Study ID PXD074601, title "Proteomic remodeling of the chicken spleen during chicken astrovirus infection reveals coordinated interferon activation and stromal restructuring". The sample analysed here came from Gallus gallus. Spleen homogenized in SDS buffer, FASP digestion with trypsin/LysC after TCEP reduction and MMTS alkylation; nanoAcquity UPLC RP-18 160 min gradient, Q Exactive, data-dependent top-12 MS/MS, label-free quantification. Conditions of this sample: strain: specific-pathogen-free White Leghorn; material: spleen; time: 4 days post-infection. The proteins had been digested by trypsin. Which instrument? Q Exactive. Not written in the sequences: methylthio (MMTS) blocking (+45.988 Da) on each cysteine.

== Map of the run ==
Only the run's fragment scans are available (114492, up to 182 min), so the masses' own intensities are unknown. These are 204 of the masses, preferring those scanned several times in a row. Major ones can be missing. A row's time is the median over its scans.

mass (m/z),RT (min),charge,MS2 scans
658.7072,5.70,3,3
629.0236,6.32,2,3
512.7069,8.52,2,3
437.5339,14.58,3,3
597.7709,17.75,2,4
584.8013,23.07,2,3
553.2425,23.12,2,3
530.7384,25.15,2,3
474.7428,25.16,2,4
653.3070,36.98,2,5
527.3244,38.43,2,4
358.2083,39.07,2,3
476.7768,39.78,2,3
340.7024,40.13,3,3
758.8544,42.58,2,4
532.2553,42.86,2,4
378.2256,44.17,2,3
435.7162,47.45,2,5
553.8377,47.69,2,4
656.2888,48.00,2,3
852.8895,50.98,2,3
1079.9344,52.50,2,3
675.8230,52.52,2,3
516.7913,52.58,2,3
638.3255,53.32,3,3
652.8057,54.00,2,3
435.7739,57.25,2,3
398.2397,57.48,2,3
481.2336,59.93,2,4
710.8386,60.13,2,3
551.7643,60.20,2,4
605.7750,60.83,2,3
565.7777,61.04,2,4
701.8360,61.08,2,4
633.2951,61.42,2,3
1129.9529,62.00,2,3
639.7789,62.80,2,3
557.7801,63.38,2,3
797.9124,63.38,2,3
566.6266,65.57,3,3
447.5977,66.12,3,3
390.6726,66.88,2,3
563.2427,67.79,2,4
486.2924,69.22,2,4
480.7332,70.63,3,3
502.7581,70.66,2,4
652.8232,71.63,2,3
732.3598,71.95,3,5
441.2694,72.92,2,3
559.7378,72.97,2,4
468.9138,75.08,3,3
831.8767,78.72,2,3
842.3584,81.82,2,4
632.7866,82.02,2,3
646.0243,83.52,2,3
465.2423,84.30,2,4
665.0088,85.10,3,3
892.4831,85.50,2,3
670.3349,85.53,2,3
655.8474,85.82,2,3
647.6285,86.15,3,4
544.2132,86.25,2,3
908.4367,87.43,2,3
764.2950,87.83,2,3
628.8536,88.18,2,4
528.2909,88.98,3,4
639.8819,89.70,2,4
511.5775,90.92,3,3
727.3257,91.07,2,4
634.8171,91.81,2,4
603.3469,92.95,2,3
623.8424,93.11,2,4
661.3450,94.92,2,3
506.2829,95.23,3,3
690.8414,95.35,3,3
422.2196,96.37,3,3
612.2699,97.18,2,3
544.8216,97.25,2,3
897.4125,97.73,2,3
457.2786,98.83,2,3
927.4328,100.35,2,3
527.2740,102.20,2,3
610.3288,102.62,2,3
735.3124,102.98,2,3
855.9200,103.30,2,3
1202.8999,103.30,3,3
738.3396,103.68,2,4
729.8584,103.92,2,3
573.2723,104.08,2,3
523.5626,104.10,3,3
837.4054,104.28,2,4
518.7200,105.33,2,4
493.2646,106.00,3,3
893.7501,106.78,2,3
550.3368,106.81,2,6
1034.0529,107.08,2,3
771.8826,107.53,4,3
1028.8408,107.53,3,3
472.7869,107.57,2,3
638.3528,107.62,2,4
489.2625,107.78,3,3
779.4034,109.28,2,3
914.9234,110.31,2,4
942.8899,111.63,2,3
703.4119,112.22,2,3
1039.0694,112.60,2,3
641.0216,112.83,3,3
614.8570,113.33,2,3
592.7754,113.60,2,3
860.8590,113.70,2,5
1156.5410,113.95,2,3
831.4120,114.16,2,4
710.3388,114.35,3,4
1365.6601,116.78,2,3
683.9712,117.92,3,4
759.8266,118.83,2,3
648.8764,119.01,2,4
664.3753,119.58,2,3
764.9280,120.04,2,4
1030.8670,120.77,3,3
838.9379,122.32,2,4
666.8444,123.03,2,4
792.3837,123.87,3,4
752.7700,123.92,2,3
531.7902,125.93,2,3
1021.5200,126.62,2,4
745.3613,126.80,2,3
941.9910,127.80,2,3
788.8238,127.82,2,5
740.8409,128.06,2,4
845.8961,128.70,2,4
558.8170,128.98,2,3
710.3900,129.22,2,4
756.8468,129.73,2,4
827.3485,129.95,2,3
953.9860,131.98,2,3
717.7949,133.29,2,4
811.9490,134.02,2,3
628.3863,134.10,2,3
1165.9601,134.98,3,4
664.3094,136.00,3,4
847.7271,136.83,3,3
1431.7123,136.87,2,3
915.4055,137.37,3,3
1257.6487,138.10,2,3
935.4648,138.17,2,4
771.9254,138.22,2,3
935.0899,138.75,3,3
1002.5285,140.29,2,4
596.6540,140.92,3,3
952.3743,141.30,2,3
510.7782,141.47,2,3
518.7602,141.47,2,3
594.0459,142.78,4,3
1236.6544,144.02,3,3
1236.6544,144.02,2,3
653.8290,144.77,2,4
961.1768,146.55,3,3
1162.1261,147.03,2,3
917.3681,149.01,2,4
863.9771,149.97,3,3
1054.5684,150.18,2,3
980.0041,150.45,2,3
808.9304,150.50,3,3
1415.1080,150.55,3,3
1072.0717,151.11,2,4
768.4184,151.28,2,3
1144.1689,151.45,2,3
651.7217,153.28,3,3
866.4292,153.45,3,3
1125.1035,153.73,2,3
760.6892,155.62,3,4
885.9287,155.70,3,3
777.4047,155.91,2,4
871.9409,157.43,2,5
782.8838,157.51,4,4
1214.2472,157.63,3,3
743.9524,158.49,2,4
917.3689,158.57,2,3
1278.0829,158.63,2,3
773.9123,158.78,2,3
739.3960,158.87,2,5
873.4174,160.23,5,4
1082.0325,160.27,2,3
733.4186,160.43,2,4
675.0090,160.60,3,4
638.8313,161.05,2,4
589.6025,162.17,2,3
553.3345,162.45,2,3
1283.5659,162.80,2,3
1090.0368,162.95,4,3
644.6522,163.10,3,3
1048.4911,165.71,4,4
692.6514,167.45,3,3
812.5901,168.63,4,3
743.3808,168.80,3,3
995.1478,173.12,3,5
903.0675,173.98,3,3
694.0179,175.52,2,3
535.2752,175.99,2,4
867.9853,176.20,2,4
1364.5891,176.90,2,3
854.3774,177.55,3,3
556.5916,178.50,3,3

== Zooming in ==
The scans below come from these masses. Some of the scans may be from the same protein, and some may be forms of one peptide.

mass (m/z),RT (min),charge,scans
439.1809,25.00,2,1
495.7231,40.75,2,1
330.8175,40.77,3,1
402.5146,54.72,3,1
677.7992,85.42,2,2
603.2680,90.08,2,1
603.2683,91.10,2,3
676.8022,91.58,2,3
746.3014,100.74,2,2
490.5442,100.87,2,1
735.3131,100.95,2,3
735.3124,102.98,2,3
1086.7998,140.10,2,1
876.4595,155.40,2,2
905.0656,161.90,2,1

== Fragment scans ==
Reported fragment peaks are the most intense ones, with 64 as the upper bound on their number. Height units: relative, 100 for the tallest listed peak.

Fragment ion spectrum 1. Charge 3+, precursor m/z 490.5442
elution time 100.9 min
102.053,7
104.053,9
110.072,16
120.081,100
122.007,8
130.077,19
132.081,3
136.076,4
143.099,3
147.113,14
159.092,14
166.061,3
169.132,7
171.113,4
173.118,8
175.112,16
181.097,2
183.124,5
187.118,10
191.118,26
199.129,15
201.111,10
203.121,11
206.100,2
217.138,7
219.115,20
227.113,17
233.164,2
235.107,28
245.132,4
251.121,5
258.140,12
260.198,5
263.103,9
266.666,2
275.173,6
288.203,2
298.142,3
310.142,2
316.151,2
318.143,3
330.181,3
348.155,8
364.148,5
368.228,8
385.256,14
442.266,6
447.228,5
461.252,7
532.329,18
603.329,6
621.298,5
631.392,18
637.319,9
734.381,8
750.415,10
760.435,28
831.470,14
Suggested sequence: DFTPECQAAWQK (0.98)
From: Hemoglobin subunit beta (HBB, P02112) (or a close relative)
Annotated peaks: 120.081 (imm F), 147.113 (y1), 159.092 (imm W), 235.107 (a2), 263.103 (b2), 275.173 (y2), 364.148 (b3), 461.252 (y3), 603.329 (y5)
Apparently also in the isolation window: FAEVFPLR (2+, m/z 489.77): 219.115 (b2), 288.203 (y2), 348.155 (b3), 385.256 (y3), 447.228 (b4), 532.329 (y4), 631.392 (y5), 760.435 (y6), 831.470 (y7)

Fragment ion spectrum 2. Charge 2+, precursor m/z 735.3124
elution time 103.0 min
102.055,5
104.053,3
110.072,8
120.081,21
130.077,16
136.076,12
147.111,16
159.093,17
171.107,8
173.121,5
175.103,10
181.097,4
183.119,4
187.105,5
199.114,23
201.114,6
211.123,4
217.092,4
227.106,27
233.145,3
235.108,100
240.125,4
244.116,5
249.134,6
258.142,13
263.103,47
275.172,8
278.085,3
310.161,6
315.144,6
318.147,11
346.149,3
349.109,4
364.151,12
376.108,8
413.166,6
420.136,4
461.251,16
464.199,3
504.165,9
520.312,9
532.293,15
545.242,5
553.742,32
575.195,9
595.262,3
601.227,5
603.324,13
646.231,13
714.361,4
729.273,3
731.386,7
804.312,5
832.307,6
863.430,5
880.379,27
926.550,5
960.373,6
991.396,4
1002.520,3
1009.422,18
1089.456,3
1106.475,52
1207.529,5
The same neutral mass as scan 1, at another charge, but 2 min later. The peaks in common include that scan's b2, b3, y1, y2, y3 and y5.
Suggested sequence: DFTPECQAAWQK (0.99)
From: Hemoglobin subunit beta (HBB, P02112) (or a close relative)
Annotated peaks: 102.055 (imm E), 120.081 (imm F), 147.111 (y1), 159.093 (imm W), 235.108 (a2), 258.142 (y2-NH3), 263.103 (b2), 275.172 (y2), 315.144 (internal-WQ), 364.151 (b3), 420.136 (internal-CQAA), 461.251 (y3), 532.293 (y4), 553.742 (y9^2), 575.195 (internal-PECQA), 595.262 (y10-H2O^2), 603.324 (y5), 646.231 (internal-PECQAA), 714.361 (y6-NH3), 731.386 (y6), 880.379 (y7), 1009.422 (y8), 1089.456 (y9-NH3), 1106.475 (y9), 1207.529 (y10)

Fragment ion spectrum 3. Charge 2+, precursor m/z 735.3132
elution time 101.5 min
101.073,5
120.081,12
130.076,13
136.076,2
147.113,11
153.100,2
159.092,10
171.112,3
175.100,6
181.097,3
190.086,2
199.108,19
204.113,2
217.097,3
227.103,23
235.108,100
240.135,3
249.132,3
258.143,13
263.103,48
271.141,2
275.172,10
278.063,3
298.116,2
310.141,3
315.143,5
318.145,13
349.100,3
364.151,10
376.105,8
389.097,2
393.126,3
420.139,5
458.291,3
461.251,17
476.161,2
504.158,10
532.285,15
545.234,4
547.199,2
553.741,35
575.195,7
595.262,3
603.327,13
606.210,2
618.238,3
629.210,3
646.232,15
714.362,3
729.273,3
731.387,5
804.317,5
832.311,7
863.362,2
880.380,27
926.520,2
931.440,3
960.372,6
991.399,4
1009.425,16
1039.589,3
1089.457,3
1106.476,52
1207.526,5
The same neutral mass as scan 1, at another charge. Recurring here: that scan's b2, b3, y1, y2, y3 and y5.
Suggested sequence: DFTPECQAAWQK (0.99)
From: Hemoglobin subunit beta (HBB, P02112) (or a close relative)
Annotated peaks: 120.081 (imm F), 147.113 (y1), 159.092 (imm W), 171.112 (internal-TP-CO), 181.097 (internal-TP-H2O), 199.108 (internal-TP), 227.103 (internal-PE), 235.108 (a2), 258.143 (y2-NH3), 263.103 (b2), 271.141 (internal-QAA), 275.172 (y2), 278.063 (internal-CQ), 315.143 (internal-WQ), 349.100 (internal-CQA), 364.151 (b3), 420.139 (internal-CQAA), 461.251 (y3), 504.158 (internal-PECQ), 532.285 (y4), 545.234 (y9-NH3^2), 553.741 (y9^2), 575.195 (internal-PECQA), 595.262 (y10-H2O^2), 603.327 (y5), 646.232 (internal-PECQAA), 714.362 (y6-NH3), 731.387 (y6), 863.362 (y7-NH3), 880.380 (y7), 1009.425 (y8), 1089.457 (y9-NH3), 1106.476 (y9), 1207.526 (y10)

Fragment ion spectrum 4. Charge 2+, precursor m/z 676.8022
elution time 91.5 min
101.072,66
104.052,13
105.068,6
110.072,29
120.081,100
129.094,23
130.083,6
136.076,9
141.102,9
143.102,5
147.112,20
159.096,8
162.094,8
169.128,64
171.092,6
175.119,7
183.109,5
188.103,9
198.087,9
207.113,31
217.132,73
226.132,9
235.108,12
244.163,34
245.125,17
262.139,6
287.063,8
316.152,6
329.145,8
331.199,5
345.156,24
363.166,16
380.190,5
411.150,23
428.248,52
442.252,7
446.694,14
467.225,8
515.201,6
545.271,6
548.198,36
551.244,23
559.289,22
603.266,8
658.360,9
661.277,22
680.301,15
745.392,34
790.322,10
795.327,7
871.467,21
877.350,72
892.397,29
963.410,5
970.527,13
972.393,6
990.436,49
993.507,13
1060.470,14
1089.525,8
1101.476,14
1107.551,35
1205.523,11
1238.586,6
Suggested sequence: FSQLSELHCDK (0.99)
From: Hemoglobin subunit beta (HBB, P02112) (or a close relative)
Annotated peaks: 110.072 (imm H), 120.081 (imm F), 147.112 (y1), 207.113 (a2), 235.108 (b2), 262.139 (y2), 345.156 (b3-H2O), 363.166 (b3), 380.190 (internal-ELH), 467.225 (internal-SELH), 545.271 (b5-H2O), 548.198 (y4), 603.266 (y10^2), 661.277 (y5), 790.322 (y6), 877.350 (y7), 990.436 (y8), 1101.476 (y9-NH3), 1205.523 (y10)

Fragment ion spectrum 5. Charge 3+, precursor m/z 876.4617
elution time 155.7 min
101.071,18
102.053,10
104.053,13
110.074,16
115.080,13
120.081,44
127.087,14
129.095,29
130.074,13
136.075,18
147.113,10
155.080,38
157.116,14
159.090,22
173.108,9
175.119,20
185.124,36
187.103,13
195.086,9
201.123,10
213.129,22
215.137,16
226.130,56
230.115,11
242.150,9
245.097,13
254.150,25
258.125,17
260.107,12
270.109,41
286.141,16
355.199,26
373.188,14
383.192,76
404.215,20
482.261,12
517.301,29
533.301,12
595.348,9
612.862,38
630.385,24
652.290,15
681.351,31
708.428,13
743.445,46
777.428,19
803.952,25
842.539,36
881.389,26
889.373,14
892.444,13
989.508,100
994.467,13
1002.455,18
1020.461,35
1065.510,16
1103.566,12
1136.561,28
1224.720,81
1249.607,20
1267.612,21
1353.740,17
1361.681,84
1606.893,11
Suggested sequence: ITFSGEADQAPGVEPGDIVLLLQEK selected as M+1 (0.90)
From: DnaJ homolog subfamily A member 2 (DNAJA2, Q5ZIZ7)
Annotated peaks: 101.071 (imm Q), 102.053 (imm E), 120.081 (imm F), 147.113 (y1), 215.137 (b2), 254.150 (internal-PGV), 270.109 (internal-PGD), 286.141 (internal-GVE), 383.192 (internal-PGVE), 404.215 (y3), 482.261 (internal-PGDIV), 517.301 (y4), 595.348 (internal-PGDIVL), 612.862 (y11^2), 630.385 (y5), 803.952 (y15^2), 842.539 (y7), 1002.455 (b10-H2O), 1020.461 (b10), 1224.720 (y11), 1353.740 (y12), 1606.893 (y15)

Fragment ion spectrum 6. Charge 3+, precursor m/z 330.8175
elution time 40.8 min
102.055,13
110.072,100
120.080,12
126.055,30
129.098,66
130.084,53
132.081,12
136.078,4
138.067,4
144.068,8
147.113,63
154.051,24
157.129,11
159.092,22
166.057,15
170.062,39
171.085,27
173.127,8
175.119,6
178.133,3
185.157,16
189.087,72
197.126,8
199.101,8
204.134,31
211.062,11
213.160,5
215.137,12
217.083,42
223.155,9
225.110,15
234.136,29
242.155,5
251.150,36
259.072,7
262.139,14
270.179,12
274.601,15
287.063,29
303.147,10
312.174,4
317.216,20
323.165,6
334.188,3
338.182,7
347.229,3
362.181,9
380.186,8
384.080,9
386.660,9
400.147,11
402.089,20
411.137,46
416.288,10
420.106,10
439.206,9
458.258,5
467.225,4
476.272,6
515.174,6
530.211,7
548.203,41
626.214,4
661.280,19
Relative to scan 4, the neutral mass is about 362.16 Da lighter. The peaks in common include scan 4's y1, y2 and y5.
Suggested sequence: LSELHCDK (0.98)
From: Hemoglobin subunit beta (HBB, P02112) (or a close relative)
Annotated peaks: 102.055 (imm E), 110.072 (imm H), 147.113 (y1), 173.127 (a2), 262.139 (y2), 274.601 (y4^2), 386.660 (y6-H2O^2), 400.147 (internal-LHC), 402.089 (internal-HCD), 411.137 (y3), 467.225 (internal-SELH), 515.174 (internal-LHCD), 661.280 (y5)

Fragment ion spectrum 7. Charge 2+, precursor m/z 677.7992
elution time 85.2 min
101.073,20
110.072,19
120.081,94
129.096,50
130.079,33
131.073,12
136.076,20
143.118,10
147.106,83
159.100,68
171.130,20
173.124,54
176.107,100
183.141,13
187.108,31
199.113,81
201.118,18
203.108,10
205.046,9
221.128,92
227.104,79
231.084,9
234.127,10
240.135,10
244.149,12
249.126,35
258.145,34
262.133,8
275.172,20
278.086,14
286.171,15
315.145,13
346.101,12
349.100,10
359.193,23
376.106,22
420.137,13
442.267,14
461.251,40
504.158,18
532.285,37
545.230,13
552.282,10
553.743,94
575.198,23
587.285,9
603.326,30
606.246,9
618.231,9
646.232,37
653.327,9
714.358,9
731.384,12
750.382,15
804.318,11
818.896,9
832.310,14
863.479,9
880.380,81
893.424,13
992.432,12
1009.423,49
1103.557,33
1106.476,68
Compared with scan 2, this peptide measures about 115.03 Da lighter. Recurring here: that scan's y3, y4, y5, y6, y7, y8, y9 and y9^2. Shifted by that mass: scan 2's b3 to 249.126 (b2 here).
Suggested sequence: FTPECQAAWQK (0.99)
From: Hemoglobin subunit beta (HBB, P02112) (or a close relative)
Annotated peaks: 120.081 (imm F), 221.128 (a2), 249.126 (b2), 258.145 (y2-NH3), 275.172 (y2), 349.100 (internal-CQA), 420.137 (internal-CQAA), 461.251 (y3), 504.158 (internal-PECQ), 532.285 (y4), 545.230 (y9-NH3^2), 553.743 (y9^2), 575.198 (internal-PECQA), 603.326 (y5), 646.232 (internal-PECQAA), 714.358 (y6-NH3), 731.384 (y6), 880.380 (y7), 1009.423 (y8), 1106.476 (y9)

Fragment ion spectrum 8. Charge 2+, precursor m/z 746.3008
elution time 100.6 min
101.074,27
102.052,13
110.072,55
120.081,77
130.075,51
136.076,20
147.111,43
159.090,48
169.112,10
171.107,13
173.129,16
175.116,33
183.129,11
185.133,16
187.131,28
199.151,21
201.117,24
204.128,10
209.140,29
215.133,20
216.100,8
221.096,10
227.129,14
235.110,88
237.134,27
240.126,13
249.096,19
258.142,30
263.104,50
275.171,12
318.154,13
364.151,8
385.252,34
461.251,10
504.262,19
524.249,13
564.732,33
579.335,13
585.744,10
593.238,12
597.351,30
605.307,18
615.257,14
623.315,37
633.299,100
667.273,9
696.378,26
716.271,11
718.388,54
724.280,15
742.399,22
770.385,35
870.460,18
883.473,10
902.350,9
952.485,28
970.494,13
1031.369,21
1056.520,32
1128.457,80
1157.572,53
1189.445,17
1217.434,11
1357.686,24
Suggested sequence: DFTPECQAAWQK with a sodium ion in place of a proton (+21.982 Da); the site is not settled (0.35)
From: Hemoglobin subunit beta (HBB, P02112) (or a close relative), if the peptide is right
Annotated peaks: 120.081 (imm F), 147.111 (y1), 159.090 (imm W), 235.110 (a2), 258.142 (y2-NH3), 263.104 (b2), 275.171 (y2), 364.151 (b3), 461.251 (y3), 564.732 (y9^2), 615.257 (y10^2), 1031.369 (b9), 1128.457 (y9), 1189.445 (a10), 1217.434 (b10)

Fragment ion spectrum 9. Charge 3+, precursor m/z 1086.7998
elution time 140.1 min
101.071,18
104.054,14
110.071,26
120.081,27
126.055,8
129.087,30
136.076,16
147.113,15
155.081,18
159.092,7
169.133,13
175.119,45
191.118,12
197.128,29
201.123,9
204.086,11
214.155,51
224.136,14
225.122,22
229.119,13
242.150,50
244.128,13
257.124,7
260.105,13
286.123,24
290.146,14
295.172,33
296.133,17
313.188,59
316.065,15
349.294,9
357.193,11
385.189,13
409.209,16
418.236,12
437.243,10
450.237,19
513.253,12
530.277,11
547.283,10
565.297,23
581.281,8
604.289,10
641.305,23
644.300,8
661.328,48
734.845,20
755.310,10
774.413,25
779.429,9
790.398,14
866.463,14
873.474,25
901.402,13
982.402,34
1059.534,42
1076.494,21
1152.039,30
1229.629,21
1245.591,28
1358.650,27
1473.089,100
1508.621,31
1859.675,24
Suggested sequence: QLAPGMVQQMQSVCSDCNGEGEVINEKDR selected as M+1 (0.90)
From: DnaJ homolog subfamily A member 2 (DNAJA2, Q5ZIZ7)
Annotated peaks: 101.071 (a1), 104.054 (imm M), 155.081 (internal-PG), 175.119 (y1), 201.123 (internal-EV-CO), 214.155 (a2), 224.136 (b2-H2O), 225.122 (b2-NH3), 229.119 (internal-EV), 242.150 (b2), 244.128 (internal-KD), 257.124 (internal-QQ), 260.105 (internal-QM), 286.123 (internal-PGM), 290.146 (y2), 295.172 (b3-H2O), 313.188 (b3), 385.189 (internal-PGMV), 418.236 (y3), 437.243 (y7^2), 450.237 (b5-NH3), 530.277 (y9^2), 547.283 (y4), 581.281 (b6-NH3), 641.305 (internal-PGMVQQ), 644.300 (y5-NH3), 661.328 (y5), 774.413 (y6), 873.474 (y7), 982.402 (y26^3), 1059.534 (y9), 1245.591 (y11), 1473.089 (y26^2), 1508.621 (y13), 1859.675 (y16)

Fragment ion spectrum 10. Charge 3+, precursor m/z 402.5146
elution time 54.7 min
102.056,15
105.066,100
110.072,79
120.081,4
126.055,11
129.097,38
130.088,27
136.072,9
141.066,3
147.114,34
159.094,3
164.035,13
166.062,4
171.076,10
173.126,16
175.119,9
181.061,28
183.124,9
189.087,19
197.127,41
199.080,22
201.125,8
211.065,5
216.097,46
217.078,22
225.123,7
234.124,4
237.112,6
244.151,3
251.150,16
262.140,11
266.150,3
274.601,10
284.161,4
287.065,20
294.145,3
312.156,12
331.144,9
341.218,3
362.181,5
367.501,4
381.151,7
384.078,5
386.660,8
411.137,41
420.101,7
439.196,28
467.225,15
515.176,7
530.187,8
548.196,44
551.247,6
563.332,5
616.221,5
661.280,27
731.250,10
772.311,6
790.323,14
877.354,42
Compared with scan 4, this peptide measures about 147.07 Da lighter. Shared peaks include that scan's y1, y2, y4, y5, y6 and y7. Moved by the same mass: scan 4's b3 to 216.097 (b2 here).
Suggested sequence: SQLSELHCDK (0.99)
From: Hemoglobin subunit beta (HBB, P02112) (or a close relative)
Annotated peaks: 102.056 (imm E), 110.072 (imm H), 130.088 (y1-NH3), 147.114 (y1), 201.125 (internal-LS), 216.097 (b2), 251.150 (internal-LH), 262.140 (y2), 274.601 (y4^2), 287.065 (internal-HC), 312.156 (b3-NH3), 331.144 (y5^2), 386.660 (y6-H2O^2), 411.137 (y3), 467.225 (internal-SELH), 515.176 (internal-LHCD), 530.187 (y4-H2O), 548.196 (y4), 661.280 (y5), 772.311 (y6-H2O), 790.323 (y6), 877.354 (y7)

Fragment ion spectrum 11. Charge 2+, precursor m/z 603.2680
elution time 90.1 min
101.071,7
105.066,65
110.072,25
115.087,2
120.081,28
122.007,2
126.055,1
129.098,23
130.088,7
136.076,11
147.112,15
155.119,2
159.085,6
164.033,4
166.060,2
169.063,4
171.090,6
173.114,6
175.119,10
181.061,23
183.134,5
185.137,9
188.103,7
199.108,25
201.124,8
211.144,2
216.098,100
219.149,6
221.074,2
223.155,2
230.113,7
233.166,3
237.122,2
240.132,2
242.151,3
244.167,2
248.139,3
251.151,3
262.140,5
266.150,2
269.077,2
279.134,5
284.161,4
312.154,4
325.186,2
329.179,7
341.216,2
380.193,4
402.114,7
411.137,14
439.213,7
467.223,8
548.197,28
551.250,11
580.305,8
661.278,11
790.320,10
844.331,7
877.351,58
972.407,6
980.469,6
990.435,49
Same neutral mass as scan 10, in a different charge state, but 35 min later. Shared peaks include that scan's b2, y1, y2, y3, y4, y5, y6 and y7.
Suggested sequence: SQLSELHCDK (0.99)
From: Hemoglobin subunit beta (HBB, P02112) (or a close relative)
Annotated peaks: 101.071 (imm Q), 110.072 (imm H), 130.088 (y1-NH3), 147.112 (y1), 188.103 (a2), 201.124 (internal-LS), 216.098 (b2), 223.155 (internal-LH-CO), 242.151 (internal-QL), 251.151 (internal-LH), 262.140 (y2), 312.154 (b3-NH3), 329.179 (b3), 380.193 (internal-ELH), 411.137 (y3), 467.223 (internal-SELH), 548.197 (y4), 661.278 (y5), 790.320 (y6), 877.351 (y7), 990.435 (y8)

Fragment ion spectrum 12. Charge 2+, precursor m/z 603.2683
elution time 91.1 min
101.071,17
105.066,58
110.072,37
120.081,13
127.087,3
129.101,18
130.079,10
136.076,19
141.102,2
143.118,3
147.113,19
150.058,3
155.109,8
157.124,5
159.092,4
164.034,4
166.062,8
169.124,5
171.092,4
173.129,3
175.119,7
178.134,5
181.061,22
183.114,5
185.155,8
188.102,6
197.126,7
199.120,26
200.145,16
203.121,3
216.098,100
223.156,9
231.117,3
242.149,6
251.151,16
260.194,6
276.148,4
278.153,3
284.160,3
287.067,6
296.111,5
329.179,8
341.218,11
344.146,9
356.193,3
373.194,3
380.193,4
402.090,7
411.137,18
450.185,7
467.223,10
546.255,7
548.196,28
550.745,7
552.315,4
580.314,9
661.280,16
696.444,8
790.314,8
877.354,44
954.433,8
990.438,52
Same neutral mass as scan 10, in a different charge state, but 36 min later. Shared peaks include that scan's b2, y1, y3, y4, y5 and y7.
Suggested sequence: SQLSELHCDK (0.99)
From: Hemoglobin subunit beta (HBB, P02112) (or a close relative)
Annotated peaks: 101.071 (imm Q), 110.072 (imm H), 129.101 (y1-H2O), 147.113 (y1), 188.102 (a2), 216.098 (b2), 223.156 (internal-LH-CO), 242.149 (internal-QL), 251.151 (internal-LH), 329.179 (b3), 380.193 (internal-ELH), 402.090 (internal-HCD), 411.137 (y3), 467.223 (internal-SELH), 548.196 (y4), 550.745 (y9-H2O^2), 661.280 (y5), 877.354 (y7), 990.438 (y8)

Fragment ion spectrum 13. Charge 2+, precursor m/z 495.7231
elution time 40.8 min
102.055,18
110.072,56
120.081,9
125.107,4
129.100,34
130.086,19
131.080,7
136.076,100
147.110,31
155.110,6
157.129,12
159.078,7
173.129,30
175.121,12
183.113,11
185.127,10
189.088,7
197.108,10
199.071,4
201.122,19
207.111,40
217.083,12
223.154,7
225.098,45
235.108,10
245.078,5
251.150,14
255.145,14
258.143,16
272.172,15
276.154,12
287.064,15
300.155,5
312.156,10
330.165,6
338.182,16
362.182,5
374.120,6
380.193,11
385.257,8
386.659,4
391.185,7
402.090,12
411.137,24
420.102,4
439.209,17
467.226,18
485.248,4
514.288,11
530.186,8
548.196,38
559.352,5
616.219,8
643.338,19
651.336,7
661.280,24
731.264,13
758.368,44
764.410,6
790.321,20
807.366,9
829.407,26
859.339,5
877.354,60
Relative to scan 11, this peptide measures about 215.09 Da lighter. Recurring here: scan 11's y3, y4, y5, y6 and y7.
Suggested sequence: LSELHCDK (0.99)
From: Hemoglobin subunit beta (HBB, P02112) (or a close relative)
Annotated peaks: 102.055 (imm E), 110.072 (imm H), 130.086 (y1-NH3), 173.129 (a2), 183.113 (b2-H2O), 201.122 (b2), 312.156 (b3-H2O), 330.165 (b3), 362.182 (internal-ELH-H2O), 380.193 (internal-ELH), 386.659 (y6-H2O^2), 402.090 (internal-HCD), 411.137 (y3), 467.226 (internal-SELH), 530.186 (y4-H2O), 548.196 (y4), 661.280 (y5), 790.321 (y6), 859.339 (y7-H2O), 877.354 (y7)

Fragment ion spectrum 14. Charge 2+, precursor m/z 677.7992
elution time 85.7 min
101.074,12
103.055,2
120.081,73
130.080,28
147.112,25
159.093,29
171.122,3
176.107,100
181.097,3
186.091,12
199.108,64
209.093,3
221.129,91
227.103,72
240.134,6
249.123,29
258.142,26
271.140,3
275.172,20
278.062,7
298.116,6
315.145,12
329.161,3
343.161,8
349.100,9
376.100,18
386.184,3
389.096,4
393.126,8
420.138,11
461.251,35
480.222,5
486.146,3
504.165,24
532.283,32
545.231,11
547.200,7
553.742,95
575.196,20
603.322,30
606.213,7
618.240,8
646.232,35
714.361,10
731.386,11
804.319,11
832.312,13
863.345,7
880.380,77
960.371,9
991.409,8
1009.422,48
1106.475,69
Same precursor as scan 7. Shared peaks include that scan's y3, y4, y5, y6, y7, y8, y9 and y9^2.
Suggested sequence: FTPECQAAWQK (0.99)
From: Hemoglobin subunit beta (HBB, P02112) (or a close relative)
Annotated peaks: 120.081 (imm F), 147.112 (y1), 159.093 (imm W), 181.097 (internal-TP-H2O), 199.108 (internal-TP), 209.093 (internal-PE-H2O), 221.129 (a2), 227.103 (internal-PE), 249.123 (b2), 258.142 (y2-NH3), 271.140 (internal-QAA), 275.172 (y2), 278.062 (internal-CQ), 315.145 (internal-WQ), 329.161 (internal-AAW), 349.100 (internal-CQA), 376.100 (internal-PEC), 386.184 (internal-AWQ), 420.138 (internal-CQAA), 461.251 (y3), 532.283 (y4), 545.231 (y9-NH3^2), 553.742 (y9^2), 575.196 (internal-PECQA), 603.322 (y5), 646.232 (internal-PECQAA), 714.361 (y6-NH3), 731.386 (y6), 863.345 (y7-NH3), 880.380 (y7), 991.409 (y8-H2O), 1009.422 (y8), 1106.475 (y9)

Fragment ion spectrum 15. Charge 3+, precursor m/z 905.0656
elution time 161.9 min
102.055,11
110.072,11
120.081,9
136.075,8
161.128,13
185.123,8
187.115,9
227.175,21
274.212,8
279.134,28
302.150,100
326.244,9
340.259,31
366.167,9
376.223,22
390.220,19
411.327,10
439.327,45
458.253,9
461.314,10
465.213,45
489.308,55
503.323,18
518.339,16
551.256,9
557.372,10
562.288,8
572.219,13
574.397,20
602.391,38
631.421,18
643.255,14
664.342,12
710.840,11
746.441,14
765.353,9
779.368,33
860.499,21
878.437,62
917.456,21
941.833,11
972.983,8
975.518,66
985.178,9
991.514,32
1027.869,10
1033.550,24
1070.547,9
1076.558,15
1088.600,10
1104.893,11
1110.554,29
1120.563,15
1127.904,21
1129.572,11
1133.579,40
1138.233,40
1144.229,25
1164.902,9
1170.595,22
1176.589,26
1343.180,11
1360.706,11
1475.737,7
Suggested sequence: no confident match

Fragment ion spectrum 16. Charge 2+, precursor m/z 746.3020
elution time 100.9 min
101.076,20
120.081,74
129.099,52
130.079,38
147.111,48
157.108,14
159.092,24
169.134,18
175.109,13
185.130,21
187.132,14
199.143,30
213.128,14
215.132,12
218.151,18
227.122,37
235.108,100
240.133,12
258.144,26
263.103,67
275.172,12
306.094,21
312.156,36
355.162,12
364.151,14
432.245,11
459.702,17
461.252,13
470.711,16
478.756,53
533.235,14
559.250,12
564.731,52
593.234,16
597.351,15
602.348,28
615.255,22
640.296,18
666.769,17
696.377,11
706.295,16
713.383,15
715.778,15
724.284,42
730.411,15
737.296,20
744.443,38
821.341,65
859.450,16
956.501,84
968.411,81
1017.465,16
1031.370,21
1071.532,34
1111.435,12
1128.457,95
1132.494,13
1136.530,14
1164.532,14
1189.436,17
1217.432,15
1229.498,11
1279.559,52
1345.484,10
Suggested sequence: DFTPECQAAWQK with a sodium ion in place of a proton (+21.982 Da); the site is not settled (0.40)
From: Hemoglobin subunit beta (HBB, P02112) (or a close relative), if the peptide is right
Annotated peaks: 120.081 (imm F), 147.111 (y1), 159.092 (imm W), 235.108 (a2), 258.144 (y2-NH3), 263.103 (b2), 275.172 (y2), 364.151 (b3), 461.252 (y3), 564.731 (y9^2), 615.255 (y10^2), 737.296 (parent-H2O^2), 1031.370 (b9), 1111.435 (y9-NH3), 1128.457 (y9), 1189.436 (a10), 1217.432 (b10), 1229.498 (y10), 1345.484 (b11)

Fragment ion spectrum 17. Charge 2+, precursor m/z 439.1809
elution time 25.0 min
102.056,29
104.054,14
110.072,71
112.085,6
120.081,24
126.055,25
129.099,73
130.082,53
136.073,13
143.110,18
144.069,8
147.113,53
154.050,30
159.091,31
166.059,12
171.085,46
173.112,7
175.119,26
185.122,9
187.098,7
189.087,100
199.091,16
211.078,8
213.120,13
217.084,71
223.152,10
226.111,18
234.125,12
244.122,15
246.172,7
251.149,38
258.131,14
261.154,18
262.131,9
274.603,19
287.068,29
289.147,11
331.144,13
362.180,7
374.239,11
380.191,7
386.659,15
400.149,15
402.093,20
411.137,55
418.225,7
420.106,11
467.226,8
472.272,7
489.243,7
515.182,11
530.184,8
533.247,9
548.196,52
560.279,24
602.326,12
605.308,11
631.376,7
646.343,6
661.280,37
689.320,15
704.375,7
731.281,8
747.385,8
Compared with scan 6, the neutral mass is about 113.08 Da lighter. The peaks in common include that scan's y1, y3, y4^2 and y5.
Suggested sequence: SELHCDK (0.85)
From: Hemoglobin subunit beta (HBB, P02112) (or a close relative)
Annotated peaks: 102.056 (imm E), 110.072 (imm H), 147.113 (y1), 189.087 (a2), 217.084 (b2), 274.603 (y4^2), 331.144 (y5^2), 362.180 (internal-ELH-H2O), 380.191 (internal-ELH), 386.659 (y6-H2O^2), 400.149 (internal-LHC), 402.093 (internal-HCD), 411.137 (y3), 467.226 (b4), 530.184 (y4-H2O), 548.196 (y4), 661.280 (y5)

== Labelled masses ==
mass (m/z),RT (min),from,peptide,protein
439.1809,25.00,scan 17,SELHCDK,HBB (or a close relative)
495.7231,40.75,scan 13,LSELHCDK,HBB (or a close relative)
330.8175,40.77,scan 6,LSELHCDK,HBB (or a close relative)
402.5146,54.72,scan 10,SQLSELHCDK,HBB (or a close relative)
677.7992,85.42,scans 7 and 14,FTPECQAAWQK,HBB (or a close relative)
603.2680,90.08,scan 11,SQLSELHCDK,HBB (or a close relative)
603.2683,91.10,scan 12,SQLSELHCDK,HBB (or a close relative)
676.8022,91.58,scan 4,FSQLSELHCDK,HBB (or a close relative)
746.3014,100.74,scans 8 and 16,"DFTPECQAAWQK, carrying a sodium ion in place of a proton (+21.982 Da) at an undetermined site (only a guess)","HBB (or a close relative), if the peptide is right"
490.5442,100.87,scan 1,DFTPECQAAWQK,HBB (or a close relative)
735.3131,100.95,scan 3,DFTPECQAAWQK,HBB (or a close relative)
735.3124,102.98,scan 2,DFTPECQAAWQK,HBB (or a close relative)
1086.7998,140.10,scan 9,QLAPGMVQQMQSVCSDCNGEGEVINEKDR selected as M+1,DNAJA2
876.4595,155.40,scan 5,ITFSGEADQAPGVEPGDIVLLLQEK selected as M+1,DNAJA2
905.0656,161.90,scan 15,unlabelled,-

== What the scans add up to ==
- Scans 1, 2, 3, 4, 6, 7, 10, 11, 12, 13, 14 and 17: 6 peptides of Hemoglobin subunit beta (HBB, P02112). These scans cover residues 86-96 and 122-133 of its 147 residues. 2 of the peptides could also come from a close relative. Scans 8 and 16 may belong here too.
- Scans 5 and 9: 2 peptides of DnaJ homolog subfamily A member 2 (DNAJA2, Q5ZIZ7). These scans cover residues 173-201 and 231-255 of its 411 residues.